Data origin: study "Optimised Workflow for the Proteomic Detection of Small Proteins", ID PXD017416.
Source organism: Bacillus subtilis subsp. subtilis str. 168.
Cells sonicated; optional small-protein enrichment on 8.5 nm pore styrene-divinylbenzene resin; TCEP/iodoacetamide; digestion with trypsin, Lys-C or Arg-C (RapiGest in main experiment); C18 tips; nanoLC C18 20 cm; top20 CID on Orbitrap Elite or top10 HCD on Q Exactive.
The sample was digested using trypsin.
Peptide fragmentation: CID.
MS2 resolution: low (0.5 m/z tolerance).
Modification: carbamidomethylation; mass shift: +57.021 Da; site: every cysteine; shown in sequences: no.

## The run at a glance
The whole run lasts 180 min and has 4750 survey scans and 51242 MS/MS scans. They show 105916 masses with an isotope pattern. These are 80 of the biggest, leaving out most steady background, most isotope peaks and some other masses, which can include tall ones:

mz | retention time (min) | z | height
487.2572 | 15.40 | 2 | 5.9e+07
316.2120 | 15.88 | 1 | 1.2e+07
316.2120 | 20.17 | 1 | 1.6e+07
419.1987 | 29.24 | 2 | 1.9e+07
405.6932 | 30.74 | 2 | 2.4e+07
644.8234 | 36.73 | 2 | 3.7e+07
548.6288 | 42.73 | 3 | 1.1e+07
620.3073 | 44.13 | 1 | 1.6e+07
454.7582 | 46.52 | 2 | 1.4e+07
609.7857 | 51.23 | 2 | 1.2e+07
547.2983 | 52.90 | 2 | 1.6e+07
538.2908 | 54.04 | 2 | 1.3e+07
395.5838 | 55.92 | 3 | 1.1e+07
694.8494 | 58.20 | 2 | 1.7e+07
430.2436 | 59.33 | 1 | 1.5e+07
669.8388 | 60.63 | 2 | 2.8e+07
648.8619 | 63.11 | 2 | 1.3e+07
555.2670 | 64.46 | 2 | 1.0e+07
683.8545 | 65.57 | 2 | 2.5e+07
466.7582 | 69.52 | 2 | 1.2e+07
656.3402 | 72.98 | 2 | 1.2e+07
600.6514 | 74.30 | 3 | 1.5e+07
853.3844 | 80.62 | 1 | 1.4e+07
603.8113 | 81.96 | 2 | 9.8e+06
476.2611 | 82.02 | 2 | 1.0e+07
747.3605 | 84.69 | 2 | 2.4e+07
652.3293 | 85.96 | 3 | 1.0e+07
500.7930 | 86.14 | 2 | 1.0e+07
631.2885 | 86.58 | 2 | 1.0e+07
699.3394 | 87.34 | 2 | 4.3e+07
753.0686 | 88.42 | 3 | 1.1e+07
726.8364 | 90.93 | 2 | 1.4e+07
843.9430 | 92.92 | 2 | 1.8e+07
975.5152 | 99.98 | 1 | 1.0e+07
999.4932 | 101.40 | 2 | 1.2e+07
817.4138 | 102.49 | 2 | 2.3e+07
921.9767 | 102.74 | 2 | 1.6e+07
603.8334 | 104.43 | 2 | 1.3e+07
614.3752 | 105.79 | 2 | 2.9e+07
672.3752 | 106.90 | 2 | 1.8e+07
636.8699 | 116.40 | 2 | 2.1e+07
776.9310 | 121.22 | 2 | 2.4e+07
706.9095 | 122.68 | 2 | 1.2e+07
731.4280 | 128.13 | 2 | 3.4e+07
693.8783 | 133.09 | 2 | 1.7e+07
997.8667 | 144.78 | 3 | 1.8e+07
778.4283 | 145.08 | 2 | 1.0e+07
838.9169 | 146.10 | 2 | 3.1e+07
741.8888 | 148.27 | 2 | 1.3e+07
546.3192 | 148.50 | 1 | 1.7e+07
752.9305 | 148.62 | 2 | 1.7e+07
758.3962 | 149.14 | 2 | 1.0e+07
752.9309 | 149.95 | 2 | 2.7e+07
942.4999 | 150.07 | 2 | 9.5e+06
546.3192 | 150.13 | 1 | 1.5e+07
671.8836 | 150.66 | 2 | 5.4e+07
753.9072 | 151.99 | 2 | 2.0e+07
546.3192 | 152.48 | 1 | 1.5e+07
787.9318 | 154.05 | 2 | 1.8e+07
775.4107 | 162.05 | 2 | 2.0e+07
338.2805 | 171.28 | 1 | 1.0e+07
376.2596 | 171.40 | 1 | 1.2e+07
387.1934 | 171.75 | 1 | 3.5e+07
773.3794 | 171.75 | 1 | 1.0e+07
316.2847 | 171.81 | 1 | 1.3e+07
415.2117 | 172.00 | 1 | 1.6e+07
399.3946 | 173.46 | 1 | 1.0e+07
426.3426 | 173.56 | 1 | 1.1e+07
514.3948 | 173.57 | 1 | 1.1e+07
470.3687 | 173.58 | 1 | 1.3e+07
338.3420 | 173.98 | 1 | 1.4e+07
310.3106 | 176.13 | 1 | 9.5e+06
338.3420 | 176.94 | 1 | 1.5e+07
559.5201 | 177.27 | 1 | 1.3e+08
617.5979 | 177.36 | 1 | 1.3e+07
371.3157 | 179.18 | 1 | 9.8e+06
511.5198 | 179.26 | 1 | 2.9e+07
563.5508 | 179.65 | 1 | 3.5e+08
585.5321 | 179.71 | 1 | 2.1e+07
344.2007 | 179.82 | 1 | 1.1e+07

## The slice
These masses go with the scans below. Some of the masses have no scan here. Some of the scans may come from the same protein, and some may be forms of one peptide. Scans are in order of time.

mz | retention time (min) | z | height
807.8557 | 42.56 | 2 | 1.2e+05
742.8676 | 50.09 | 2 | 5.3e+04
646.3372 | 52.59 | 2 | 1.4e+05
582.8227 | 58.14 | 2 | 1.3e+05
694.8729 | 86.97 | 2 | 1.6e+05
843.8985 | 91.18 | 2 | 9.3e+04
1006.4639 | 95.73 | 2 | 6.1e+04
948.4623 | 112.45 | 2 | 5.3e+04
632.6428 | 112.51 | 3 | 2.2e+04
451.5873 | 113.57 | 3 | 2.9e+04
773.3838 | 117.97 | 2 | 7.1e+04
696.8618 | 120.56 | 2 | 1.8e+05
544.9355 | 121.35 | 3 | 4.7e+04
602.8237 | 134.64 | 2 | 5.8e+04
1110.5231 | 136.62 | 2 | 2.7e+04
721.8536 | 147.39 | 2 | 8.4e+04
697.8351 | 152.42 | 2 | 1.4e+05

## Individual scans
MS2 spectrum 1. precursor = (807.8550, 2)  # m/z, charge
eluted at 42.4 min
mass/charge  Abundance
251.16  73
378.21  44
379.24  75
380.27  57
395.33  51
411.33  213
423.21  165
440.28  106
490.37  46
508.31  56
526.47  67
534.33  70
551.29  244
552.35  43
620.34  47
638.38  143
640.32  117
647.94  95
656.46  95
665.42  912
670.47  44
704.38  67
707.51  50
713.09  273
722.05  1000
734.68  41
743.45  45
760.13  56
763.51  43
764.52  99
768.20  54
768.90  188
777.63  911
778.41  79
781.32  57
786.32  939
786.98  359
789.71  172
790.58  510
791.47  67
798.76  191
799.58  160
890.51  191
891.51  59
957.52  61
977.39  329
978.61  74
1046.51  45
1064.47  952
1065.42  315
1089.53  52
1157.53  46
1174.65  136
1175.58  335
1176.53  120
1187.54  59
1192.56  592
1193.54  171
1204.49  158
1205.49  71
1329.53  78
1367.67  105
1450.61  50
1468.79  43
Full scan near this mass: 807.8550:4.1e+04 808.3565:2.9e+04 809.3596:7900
Peptide call: [+43.0058]-ELHQSSSYNDYTK (85%); else anything else (15%)
Annotated peaks: 722.05: y12^2, 1064.47: y9, 786.32: y6-NH3, 665.42: y11^2, 1192.56: y10, 977.39: y8, 1065.42: y9+i, 713.09: y12-H2O^2, 551.29: b4, 411.33: y3, 798.76: precursor-H2O^2, 890.51: y7, 1193.54: y10+i, 423.21: b3, 1204.49: b10, 638.38: b5, 640.32: y5, 1367.67: b11, 656.46: y11-H2O^2, 1329.53: y11, 1205.49: b10+i, 534.33: b4-NH3, 526.47: y4, 957.52: b8-H2O, 891.51: y7+i, 1187.54: b10-NH3, 508.31: y4-H2O, 1089.53: b9, 395.33: a3, 1450.61: b12-H2O, 620.34: b5-H2O, 1046.51: y9-H2O, 552.35: b4+i

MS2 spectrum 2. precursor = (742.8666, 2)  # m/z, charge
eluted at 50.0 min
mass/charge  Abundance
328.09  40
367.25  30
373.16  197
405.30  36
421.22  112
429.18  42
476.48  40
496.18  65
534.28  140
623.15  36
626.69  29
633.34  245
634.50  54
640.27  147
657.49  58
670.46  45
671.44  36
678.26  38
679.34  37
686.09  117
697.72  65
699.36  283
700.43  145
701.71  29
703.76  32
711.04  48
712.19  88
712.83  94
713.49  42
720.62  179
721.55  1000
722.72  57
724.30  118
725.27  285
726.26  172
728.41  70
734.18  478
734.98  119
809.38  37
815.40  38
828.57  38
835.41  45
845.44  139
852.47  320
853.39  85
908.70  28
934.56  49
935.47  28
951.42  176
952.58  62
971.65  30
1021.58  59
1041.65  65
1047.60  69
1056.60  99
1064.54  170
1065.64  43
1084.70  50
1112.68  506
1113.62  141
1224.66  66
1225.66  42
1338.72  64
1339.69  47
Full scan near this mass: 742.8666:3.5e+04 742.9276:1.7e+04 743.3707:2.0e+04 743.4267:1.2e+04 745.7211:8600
Peptide call: [+43.0058]-AGRTPNPDVLCNK (75%); else anything else (25%)
Annotated peaks: 734.18: precursor-H2O^2, 852.47: b8, 633.34: y5, 951.42: b9, 1064.54: b10, 640.27: b6, 534.28: y4, 845.44: y7, 686.09: y12^2, 421.22: y3, 1056.60: y9, 853.39: b8+i, 1047.60: b10-NH3, 1224.66: b11, 1338.72: b12, 952.58: b9+i, 657.49: y11^2, 634.50: y5+i, 934.56: b9-NH3, 1339.69: b12+i, 835.41: b8-NH3, 1065.64: b10+i, 429.18: b4, 1225.66: b11+i, 328.09: b3, 935.47: b9-NH3+i

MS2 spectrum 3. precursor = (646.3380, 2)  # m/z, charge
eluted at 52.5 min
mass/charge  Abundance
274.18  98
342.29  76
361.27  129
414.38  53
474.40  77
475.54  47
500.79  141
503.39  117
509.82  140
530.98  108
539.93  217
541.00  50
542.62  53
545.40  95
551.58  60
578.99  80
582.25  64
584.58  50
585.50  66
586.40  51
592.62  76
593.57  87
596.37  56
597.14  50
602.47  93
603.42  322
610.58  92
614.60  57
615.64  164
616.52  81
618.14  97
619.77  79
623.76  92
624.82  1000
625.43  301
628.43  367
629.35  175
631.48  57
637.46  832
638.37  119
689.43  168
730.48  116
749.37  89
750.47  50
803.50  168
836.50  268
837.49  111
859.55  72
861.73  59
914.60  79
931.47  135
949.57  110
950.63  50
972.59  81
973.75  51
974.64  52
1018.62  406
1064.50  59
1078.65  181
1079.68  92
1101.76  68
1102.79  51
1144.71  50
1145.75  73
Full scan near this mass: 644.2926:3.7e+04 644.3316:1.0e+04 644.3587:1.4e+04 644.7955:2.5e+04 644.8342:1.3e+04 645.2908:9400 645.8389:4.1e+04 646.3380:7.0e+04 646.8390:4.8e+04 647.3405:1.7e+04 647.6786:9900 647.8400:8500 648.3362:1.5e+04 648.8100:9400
Peptide call: SWSQNGSAITIK (99%)
Annotated peaks: 637.46: precursor-H2O^2, 1018.62: y10, 689.43: y7, 803.50: y8, 500.79: y10-H2O^2, 509.82: y10^2, 931.47: b9 or y9, 361.27: y3 or b3, 274.18: b2, 545.40: y5, 474.40: y4

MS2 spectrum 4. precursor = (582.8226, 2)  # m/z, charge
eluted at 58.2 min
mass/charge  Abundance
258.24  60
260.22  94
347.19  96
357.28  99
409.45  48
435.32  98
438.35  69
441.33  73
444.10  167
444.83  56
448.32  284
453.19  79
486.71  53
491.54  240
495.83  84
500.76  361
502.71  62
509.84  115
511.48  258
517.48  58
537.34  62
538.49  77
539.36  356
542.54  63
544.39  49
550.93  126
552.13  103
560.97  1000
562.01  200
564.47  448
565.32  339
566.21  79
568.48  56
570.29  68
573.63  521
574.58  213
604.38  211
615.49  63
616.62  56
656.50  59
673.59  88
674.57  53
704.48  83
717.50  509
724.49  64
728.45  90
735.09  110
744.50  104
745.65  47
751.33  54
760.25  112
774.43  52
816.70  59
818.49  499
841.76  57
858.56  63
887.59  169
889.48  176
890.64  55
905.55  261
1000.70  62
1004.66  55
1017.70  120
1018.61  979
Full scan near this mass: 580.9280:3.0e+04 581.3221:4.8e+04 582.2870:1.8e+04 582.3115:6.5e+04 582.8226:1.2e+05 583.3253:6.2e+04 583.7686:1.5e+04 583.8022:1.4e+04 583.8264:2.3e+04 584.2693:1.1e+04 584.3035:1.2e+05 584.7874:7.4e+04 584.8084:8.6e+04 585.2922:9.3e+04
Peptide call: NGRIYLTSIQ (99%)
Annotated peaks: 1018.61: b9, 573.63: precursor-H2O^2, 717.50: b6, 818.49: b7, 448.32: y4, 905.55: b8, 604.38: b5, 887.59: b8-H2O, 509.84: b9^2, 347.19: y3, 260.22: y2, 441.33: b4, 724.49: y6, 1000.70: b9-H2O, 544.39: y5-NH3

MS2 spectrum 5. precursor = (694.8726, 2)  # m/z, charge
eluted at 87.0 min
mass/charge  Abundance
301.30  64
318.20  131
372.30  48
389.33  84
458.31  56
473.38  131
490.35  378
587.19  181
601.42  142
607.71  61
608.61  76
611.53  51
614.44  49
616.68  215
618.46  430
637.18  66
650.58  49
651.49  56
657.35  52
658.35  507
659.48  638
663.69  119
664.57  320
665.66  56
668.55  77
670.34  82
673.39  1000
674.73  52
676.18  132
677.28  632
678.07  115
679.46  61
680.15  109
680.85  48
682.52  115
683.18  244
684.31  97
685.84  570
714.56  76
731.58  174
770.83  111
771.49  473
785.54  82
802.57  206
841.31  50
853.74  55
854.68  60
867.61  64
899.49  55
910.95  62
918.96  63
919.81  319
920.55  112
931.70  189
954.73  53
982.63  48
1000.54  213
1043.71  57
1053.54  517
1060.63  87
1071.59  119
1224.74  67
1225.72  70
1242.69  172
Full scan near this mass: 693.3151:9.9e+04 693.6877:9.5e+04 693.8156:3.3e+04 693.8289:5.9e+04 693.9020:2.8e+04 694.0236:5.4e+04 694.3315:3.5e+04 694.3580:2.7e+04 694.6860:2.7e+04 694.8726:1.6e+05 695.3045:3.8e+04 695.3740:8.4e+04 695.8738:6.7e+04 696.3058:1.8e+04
Peptide call: EKADDVLKSLDR (55%); else anything else (45%)
Annotated peaks: 685.84: precursor-H2O^2, 658.35: b6, 771.49: b7, 618.46: y5, 490.35: y4, 731.58: y6, 1242.69: y11-NH3, 601.42: y5-NH3, 473.38: y8^2 or y4-NH3, 1060.63: y9, 714.56: y6-NH3, 301.30: a3, 1043.71: y9-NH3, 899.49: b8

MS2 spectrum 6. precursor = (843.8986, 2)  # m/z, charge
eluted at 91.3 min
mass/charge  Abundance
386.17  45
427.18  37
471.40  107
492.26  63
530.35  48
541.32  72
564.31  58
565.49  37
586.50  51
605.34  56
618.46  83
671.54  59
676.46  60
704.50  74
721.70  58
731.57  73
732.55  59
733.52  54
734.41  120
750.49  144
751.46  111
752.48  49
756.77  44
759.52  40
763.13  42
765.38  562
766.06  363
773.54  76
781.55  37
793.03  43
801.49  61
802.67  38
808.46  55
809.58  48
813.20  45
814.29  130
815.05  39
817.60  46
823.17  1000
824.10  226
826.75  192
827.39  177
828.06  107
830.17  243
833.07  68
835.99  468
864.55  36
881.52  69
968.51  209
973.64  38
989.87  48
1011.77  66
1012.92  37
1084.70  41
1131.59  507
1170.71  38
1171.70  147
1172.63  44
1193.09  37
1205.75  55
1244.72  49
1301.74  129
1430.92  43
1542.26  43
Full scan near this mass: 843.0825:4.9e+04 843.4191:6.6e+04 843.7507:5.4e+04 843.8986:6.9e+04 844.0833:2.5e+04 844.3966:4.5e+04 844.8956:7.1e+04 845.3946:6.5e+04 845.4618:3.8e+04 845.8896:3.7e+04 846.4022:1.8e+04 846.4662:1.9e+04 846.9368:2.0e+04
Peptide call: [+43.0058]-DSTGICFIGERNFK (40%); else anything else (60%)
Annotated peaks: 765.38: y13^2, 750.49: y6, 676.46: y5-NH3, 564.31: y4, 386.17: b4-H2O, 1170.71: y9

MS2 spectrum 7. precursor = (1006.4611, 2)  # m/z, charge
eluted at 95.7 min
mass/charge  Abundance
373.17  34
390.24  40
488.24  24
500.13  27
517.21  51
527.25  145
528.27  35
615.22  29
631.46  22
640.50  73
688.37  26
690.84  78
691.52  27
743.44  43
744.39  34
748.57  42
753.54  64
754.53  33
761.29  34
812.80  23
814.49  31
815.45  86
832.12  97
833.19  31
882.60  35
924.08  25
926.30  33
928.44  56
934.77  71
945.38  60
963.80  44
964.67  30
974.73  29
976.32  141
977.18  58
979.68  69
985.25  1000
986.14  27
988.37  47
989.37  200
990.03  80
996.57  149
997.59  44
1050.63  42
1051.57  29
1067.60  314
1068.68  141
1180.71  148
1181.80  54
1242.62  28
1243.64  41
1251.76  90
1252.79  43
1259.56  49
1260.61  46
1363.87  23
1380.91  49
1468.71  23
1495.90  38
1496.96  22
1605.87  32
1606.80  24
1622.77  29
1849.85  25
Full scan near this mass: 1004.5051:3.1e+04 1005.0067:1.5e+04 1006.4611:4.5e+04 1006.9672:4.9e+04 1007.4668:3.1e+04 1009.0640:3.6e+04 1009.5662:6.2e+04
Peptide call: [+43.0058]-TNEEDEALANELIHNEK (80%); else anything else (20%)
Annotated peaks: 1067.60: y9, 996.57: y8, 1180.71: y10, 527.25: y4, 1068.68: y9+i, 1251.76: y11, 815.45: b7-NH3, 690.84: y12^2, 640.50: y5, 753.54: y6, 945.38: b8, 928.44: b8-NH3, 1181.80: y10+i, 517.21: b4, 1380.91: y12, 1259.56: b11, 1260.61: b11+i, 1252.79: y11+i, 748.57: y13^2, 1050.63: y9-NH3, 390.24: y3, 1495.90: y13, 528.27: y4+i, 882.60: y7, 373.17: y3-NH3, 761.29: b6, 754.53: y6+i, 1605.87: b14-NH3, 1622.77: b14, 1051.57: y9-NH3+i, 615.22: b5-NH3, 1242.62: b11-NH3, 500.13: b4-NH3, 1849.85: y16-H2O, 1468.71: b13-NH3, 1496.96: y13+i

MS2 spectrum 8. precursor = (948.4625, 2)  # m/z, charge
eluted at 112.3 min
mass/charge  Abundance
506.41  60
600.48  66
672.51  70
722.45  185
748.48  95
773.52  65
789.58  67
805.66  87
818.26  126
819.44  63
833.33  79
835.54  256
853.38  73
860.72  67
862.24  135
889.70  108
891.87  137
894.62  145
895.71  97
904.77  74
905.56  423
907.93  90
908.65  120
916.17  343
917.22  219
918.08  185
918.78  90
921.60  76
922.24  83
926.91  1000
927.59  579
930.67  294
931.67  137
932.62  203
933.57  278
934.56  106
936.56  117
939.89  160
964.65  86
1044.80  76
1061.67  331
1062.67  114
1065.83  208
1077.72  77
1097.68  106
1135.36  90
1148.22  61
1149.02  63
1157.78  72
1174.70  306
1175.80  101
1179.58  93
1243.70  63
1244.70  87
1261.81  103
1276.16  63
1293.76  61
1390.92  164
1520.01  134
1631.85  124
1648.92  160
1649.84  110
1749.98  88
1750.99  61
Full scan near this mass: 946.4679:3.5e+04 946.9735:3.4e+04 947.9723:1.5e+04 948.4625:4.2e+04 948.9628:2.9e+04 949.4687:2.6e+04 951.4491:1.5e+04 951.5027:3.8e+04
Peptide call: [+43.0058]-AFAMQRALELSEEETK (85%); else anything else (15%)
Annotated peaks: 1061.67: b9, 1174.70: b10, 835.54: y7, 932.62: b8, 722.45: y6, 1390.92: b12, 939.89: precursor-H2O^2, 1648.92: b14, 891.87: y15^2, 818.26: y14^2, 1631.85: b14-NH3, 1062.67: b9+i, 1649.84: b14+i, 1261.81: b11, 1175.80: b10+i, 748.48: b6, 1749.98: b15, 1244.70: b11-NH3, 964.65: y8, 1077.72: y9, 1157.78: b10-NH3, 773.52: y13-H2O^2, 1243.70: b11-H2O, 1750.99: b15+i, 506.41: y4

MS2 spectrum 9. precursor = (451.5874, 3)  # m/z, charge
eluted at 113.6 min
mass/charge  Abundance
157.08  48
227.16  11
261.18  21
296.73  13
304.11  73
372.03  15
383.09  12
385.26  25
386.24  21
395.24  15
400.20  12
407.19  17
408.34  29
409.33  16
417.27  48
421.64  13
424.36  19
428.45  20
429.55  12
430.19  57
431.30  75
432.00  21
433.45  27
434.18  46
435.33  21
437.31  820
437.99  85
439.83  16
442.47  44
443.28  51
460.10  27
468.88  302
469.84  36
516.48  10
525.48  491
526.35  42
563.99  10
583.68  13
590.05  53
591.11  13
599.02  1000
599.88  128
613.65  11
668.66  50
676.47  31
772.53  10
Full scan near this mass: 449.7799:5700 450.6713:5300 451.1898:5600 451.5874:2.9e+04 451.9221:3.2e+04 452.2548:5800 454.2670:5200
Peptide call: [+43.0058]-LFLFTFRTHK (85%); else anything else (15%)
Annotated peaks: 599.02: y9^2, 525.48: y8^2, 468.88: y7^2, 304.11: b2, 417.27: b3, 157.08: b1, 385.26: y3

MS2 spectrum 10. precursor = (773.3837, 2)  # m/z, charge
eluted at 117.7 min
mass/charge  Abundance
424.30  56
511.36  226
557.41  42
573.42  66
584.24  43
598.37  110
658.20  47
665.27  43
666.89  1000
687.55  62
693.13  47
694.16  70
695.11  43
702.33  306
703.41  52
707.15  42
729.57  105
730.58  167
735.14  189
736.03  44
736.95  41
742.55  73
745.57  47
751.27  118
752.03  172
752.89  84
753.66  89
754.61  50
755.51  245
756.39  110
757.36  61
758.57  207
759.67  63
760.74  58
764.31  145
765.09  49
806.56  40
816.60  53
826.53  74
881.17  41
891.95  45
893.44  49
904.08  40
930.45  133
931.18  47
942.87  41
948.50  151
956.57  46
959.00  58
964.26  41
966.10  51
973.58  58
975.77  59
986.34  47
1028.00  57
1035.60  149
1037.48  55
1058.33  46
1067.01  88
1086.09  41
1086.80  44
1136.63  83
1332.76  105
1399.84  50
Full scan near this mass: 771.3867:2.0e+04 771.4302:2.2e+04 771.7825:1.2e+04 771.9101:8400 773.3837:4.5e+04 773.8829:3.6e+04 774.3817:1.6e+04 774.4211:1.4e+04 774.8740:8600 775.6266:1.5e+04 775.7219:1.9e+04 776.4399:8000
Peptide call: [+43.0058]-VAPVYFEVSSNYK (85%); else anything else (15%)
Annotated peaks: 666.89: y11^2, 702.33: y12^2, 511.36: y4, 948.50: b8, 1035.60: b9, 764.31: precursor-H2O^2, 598.37: y5, 1332.76: y11, 1136.63: y9, 826.53: y7, 573.42: b5, 973.58: y8, 424.30: y3, 1399.84: b12, 956.57: y8-NH3

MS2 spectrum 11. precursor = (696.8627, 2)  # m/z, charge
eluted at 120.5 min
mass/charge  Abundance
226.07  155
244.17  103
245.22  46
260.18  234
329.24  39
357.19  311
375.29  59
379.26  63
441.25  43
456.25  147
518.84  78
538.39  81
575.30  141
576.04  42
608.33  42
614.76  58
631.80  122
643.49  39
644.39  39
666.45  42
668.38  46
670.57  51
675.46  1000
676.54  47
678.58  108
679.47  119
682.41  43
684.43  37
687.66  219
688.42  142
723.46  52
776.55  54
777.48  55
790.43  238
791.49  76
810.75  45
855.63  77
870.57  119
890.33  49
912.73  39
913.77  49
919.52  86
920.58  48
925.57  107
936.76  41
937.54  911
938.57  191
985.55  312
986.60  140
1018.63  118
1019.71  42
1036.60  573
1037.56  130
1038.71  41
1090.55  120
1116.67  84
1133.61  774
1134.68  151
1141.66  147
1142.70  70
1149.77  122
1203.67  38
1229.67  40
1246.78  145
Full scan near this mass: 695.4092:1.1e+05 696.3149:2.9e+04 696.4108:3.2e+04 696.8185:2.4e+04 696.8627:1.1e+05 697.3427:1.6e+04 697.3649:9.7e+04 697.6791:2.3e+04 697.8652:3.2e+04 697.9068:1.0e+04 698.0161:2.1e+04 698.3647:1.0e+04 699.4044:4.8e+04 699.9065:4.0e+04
Peptide call: [+43.0058]-SLLVFDHYDLK (85%); else anything else (15%)
Annotated peaks: 675.46: y5, 937.54: y7, 1133.61: b9, 1036.60: y8, 357.19: b3, 790.43: y6, 260.18: y2, 938.57: y7+i, 226.07: b2-H2O, 1134.68: b9+i, 456.25: b4, 1246.78: b10, 575.30: y9^2, 1037.56: y8+i, 1149.77: y9, 631.80: y10^2, 1018.63: b8, 244.17: b2, 919.52: y7-H2O, 538.39: y4, 518.84: y8^2, 855.63: b7, 791.49: y6+i, 375.29: y3, 676.54: y5+i, 1019.71: b8+i, 1229.67: b10-NH3

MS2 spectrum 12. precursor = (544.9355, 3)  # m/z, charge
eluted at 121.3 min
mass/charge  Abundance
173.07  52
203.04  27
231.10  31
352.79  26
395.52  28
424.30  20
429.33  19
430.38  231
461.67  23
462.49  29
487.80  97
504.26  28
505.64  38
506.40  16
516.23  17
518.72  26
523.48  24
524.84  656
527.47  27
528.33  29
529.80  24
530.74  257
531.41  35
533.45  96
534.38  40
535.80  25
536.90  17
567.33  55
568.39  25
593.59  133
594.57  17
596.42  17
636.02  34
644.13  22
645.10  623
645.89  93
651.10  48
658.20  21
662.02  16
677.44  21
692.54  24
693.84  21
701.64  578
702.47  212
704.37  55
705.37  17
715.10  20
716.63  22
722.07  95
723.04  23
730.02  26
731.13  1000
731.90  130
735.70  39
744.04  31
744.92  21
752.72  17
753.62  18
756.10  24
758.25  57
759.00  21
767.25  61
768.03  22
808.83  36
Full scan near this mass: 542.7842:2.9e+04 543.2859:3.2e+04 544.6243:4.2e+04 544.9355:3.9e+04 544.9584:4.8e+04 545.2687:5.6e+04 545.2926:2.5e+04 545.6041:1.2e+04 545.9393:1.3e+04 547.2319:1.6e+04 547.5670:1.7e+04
Peptide call: [+43.0058]-EGDPLRAFHSWFK (85%); else anything else (15%)
Annotated peaks: 731.13: y12^2, 524.84: b9-H2O^2, 645.10: y10^2, 530.74: y8-H2O^2, 430.38: y10^3, 487.80: y12^3, 722.07: y12-H2O^2, 567.33: y4, 704.37: y5, 173.07: b1, 744.04: b12^2, 568.39: y4+i, 705.37: y5+i

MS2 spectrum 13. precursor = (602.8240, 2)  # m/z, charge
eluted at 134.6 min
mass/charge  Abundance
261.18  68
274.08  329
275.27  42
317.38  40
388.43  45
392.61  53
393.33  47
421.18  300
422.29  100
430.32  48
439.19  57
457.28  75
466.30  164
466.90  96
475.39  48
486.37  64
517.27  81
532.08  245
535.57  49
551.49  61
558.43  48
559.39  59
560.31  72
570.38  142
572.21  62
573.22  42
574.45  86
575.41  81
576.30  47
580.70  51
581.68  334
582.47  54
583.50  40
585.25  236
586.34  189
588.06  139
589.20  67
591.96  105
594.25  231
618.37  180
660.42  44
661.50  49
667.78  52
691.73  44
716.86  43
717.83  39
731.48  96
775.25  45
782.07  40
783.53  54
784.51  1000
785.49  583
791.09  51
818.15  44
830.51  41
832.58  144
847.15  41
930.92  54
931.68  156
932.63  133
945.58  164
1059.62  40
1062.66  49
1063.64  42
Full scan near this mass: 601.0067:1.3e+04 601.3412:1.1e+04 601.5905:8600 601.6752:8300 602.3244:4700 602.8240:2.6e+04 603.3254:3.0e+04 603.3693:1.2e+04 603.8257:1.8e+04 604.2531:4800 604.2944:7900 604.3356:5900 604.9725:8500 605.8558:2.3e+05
Peptide call: [+43.0058]-VMFPIGELQK (80%); else anything else (20%)
Annotated peaks: 784.51: y7, 785.49: y7+i, 274.08: b2, 421.18: b3, 532.08: y9^2, 466.30: y8^2, 931.68: y8, 422.29: b3+i, 574.45: y5, 517.27: y4, 1062.66: y9, 388.43: y3, 660.42: a6, 1063.64: y9+i

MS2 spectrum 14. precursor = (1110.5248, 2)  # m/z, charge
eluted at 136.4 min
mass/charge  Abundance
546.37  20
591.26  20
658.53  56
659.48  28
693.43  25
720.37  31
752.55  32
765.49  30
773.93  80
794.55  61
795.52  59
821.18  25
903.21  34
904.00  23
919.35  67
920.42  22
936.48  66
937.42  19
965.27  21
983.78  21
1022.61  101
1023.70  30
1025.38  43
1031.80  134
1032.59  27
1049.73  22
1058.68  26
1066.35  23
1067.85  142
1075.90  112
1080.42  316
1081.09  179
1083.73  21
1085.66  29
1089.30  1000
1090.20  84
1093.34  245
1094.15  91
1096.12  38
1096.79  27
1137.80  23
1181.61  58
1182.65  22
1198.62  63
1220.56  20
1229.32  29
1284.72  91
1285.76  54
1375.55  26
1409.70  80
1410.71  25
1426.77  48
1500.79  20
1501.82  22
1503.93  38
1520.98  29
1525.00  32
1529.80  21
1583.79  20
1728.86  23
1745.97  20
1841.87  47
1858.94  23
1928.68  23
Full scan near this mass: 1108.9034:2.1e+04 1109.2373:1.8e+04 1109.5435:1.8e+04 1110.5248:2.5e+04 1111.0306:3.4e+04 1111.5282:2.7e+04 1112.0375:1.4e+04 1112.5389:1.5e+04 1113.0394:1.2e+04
Peptide call: [+43.0058]-DRYLETDFDLDTFALSQK (85%); else anything else (15%)
Annotated peaks: 1031.80: y17^2, 1022.61: y9, 1284.72: y11, 1409.70: b11-NH3, 919.35: b7-NH3, 936.48: b7, 1198.62: b9, 794.55: y7, 1181.61: b9-NH3, 1285.76: y11+i, 1426.77: b11, 1841.87: b15-NH3, 720.37: b5, 1023.70: y9+i, 693.43: y6, 1410.71: b11-NH3+i, 1137.80: y10, 1728.86: b14-NH3, 1858.94: b15, 1501.82: y13+i, 1182.65: b9-NH3+i, 920.42: b7-NH3+i, 1500.79: y13, 546.37: y5, 1745.97: b14, 937.42: b7+i

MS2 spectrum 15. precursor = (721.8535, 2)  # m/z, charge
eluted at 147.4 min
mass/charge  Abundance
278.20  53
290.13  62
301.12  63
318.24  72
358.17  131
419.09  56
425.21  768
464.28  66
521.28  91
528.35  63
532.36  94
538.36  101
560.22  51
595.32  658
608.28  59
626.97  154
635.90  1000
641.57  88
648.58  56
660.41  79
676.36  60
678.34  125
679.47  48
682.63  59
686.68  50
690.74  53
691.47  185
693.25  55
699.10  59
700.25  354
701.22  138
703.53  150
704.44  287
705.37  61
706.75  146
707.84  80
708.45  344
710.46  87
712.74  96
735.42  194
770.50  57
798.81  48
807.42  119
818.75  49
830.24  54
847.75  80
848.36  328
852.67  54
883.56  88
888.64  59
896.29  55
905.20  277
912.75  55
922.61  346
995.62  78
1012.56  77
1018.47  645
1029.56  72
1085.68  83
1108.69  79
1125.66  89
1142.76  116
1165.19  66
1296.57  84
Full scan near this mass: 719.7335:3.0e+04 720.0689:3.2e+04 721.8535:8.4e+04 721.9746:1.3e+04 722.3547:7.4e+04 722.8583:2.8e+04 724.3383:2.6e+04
Peptide call: [+43.0058]-EQGYDVIGIFMK (90%)
Annotated peaks: 635.90: y11^2, 425.21: y3, 595.32: y5, 1018.47: b9, 922.61: y8, 708.45: y6, 848.36: b7, 905.20: b8, 735.42: b6, 691.47: y6-NH3, 626.97: y11-H2O^2, 358.17: b3, 807.42: y7, 1142.76: y10, 538.36: y4, 712.74: precursor-H2O^2, 521.28: b4, 1125.66: y10-NH3, 1296.57: b11, 1085.68: y9, 301.12: b2, 608.28: a5, 830.24: b7-H2O, 278.20: y2

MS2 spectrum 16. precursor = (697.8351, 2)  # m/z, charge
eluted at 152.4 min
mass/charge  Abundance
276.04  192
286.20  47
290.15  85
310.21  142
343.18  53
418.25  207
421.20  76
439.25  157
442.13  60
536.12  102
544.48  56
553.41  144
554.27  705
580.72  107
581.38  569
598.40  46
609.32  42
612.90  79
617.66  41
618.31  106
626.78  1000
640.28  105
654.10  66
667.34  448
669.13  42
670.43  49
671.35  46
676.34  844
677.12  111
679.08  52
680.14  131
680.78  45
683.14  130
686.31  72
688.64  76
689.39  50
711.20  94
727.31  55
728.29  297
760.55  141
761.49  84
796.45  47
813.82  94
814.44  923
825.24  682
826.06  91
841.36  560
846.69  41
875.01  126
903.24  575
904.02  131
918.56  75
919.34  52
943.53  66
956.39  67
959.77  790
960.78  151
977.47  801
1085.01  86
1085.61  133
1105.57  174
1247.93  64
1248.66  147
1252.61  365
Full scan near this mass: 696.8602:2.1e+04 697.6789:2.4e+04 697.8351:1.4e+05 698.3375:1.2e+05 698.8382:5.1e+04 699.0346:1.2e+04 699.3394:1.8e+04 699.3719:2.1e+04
Peptide call: [+43.0058]-VFQYFLDEYK (90%)
Annotated peaks: 626.78: y9^2, 814.44: y6, 977.47: y7, 554.27: y4, 581.38: b4, 841.36: b6, 667.34: y5, 1252.61: y9, 728.29: b5, 418.25: b3, 1105.57: y8, 439.25: y3, 1248.66: b9, 553.41: y8^2 or a4, 310.21: y2, 1085.61: b8, 290.15: b2, 421.20: y3-H2O, 956.39: b7, 796.45: y6-H2O

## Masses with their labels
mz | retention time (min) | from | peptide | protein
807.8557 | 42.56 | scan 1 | [+43.0058]-ELHQSSSYNDYTK | yvbJ
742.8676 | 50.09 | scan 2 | [+43.0058]-AGRTPNPDVLCNK (uncertain) | mnmA, if the peptide is right
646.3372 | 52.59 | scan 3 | SWSQNGSAITIK | yvbJ
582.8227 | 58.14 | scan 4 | NGRIYLTSIQ | yvbJ
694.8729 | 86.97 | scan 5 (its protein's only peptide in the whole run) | EKADDVLKSLDR (uncertain) | Methyl-accepting chemotaxis protein YoaH (A0AAP1EGE5), if the peptide is right (rests on one peptide)
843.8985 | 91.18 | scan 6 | [+43.0058]-DSTGICFIGERNFK (only a guess) | mnmA, if the peptide is right
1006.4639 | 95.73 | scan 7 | [+43.0058]-TNEEDEALANELIHNEK (uncertain) | pabB, if the peptide is right
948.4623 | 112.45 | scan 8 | [+43.0058]-AFAMQRALELSEEETK | pabB
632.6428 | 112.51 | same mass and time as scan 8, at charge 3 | [+43.0058]-AFAMQRALELSEEETK | pabB
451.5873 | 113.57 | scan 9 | [+43.0058]-LFLFTFRTHK | aroD
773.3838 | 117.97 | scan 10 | [+43.0058]-VAPVYFEVSSNYK | yvbJ
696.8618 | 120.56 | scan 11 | [+43.0058]-SLLVFDHYDLK | yvbJ
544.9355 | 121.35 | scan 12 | [+43.0058]-EGDPLRAFHSWFK | pabB
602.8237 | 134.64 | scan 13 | [+43.0058]-VMFPIGELQK (uncertain) | mnmA, if the peptide is right
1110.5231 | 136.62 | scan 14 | [+43.0058]-DRYLETDFDLDTFALSQK | yvbJ
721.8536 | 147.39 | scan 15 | [+43.0058]-EQGYDVIGIFMK | mnmA
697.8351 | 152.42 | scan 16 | [+43.0058]-VFQYFLDEYK | mnmA

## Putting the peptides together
- Scans 1, 3, 4, 10, 11 and 14: 6 peptides of Uncharacterized membrane protein YvbJ (yvbJ, O32247). These scans cover residues 157-180, 379-396, 409-421, 556-567 and 596-605 of its 605 residues.
- Scans 8 and 12: 2 peptides of Aminodeoxychorismate synthase component 1 (pabB, P28820). These scans cover residues 73-85 and 453-468 of its 470 residues. Scan 7 may belong here too.
- Scans 15 and 16: 2 peptides of tRNA-specific 2-thiouridylase MnmA (mnmA, O35020). These scans cover residues 29-40 and 84-93 of its 371 residues. Scans 2, 6 and 13 may belong here too.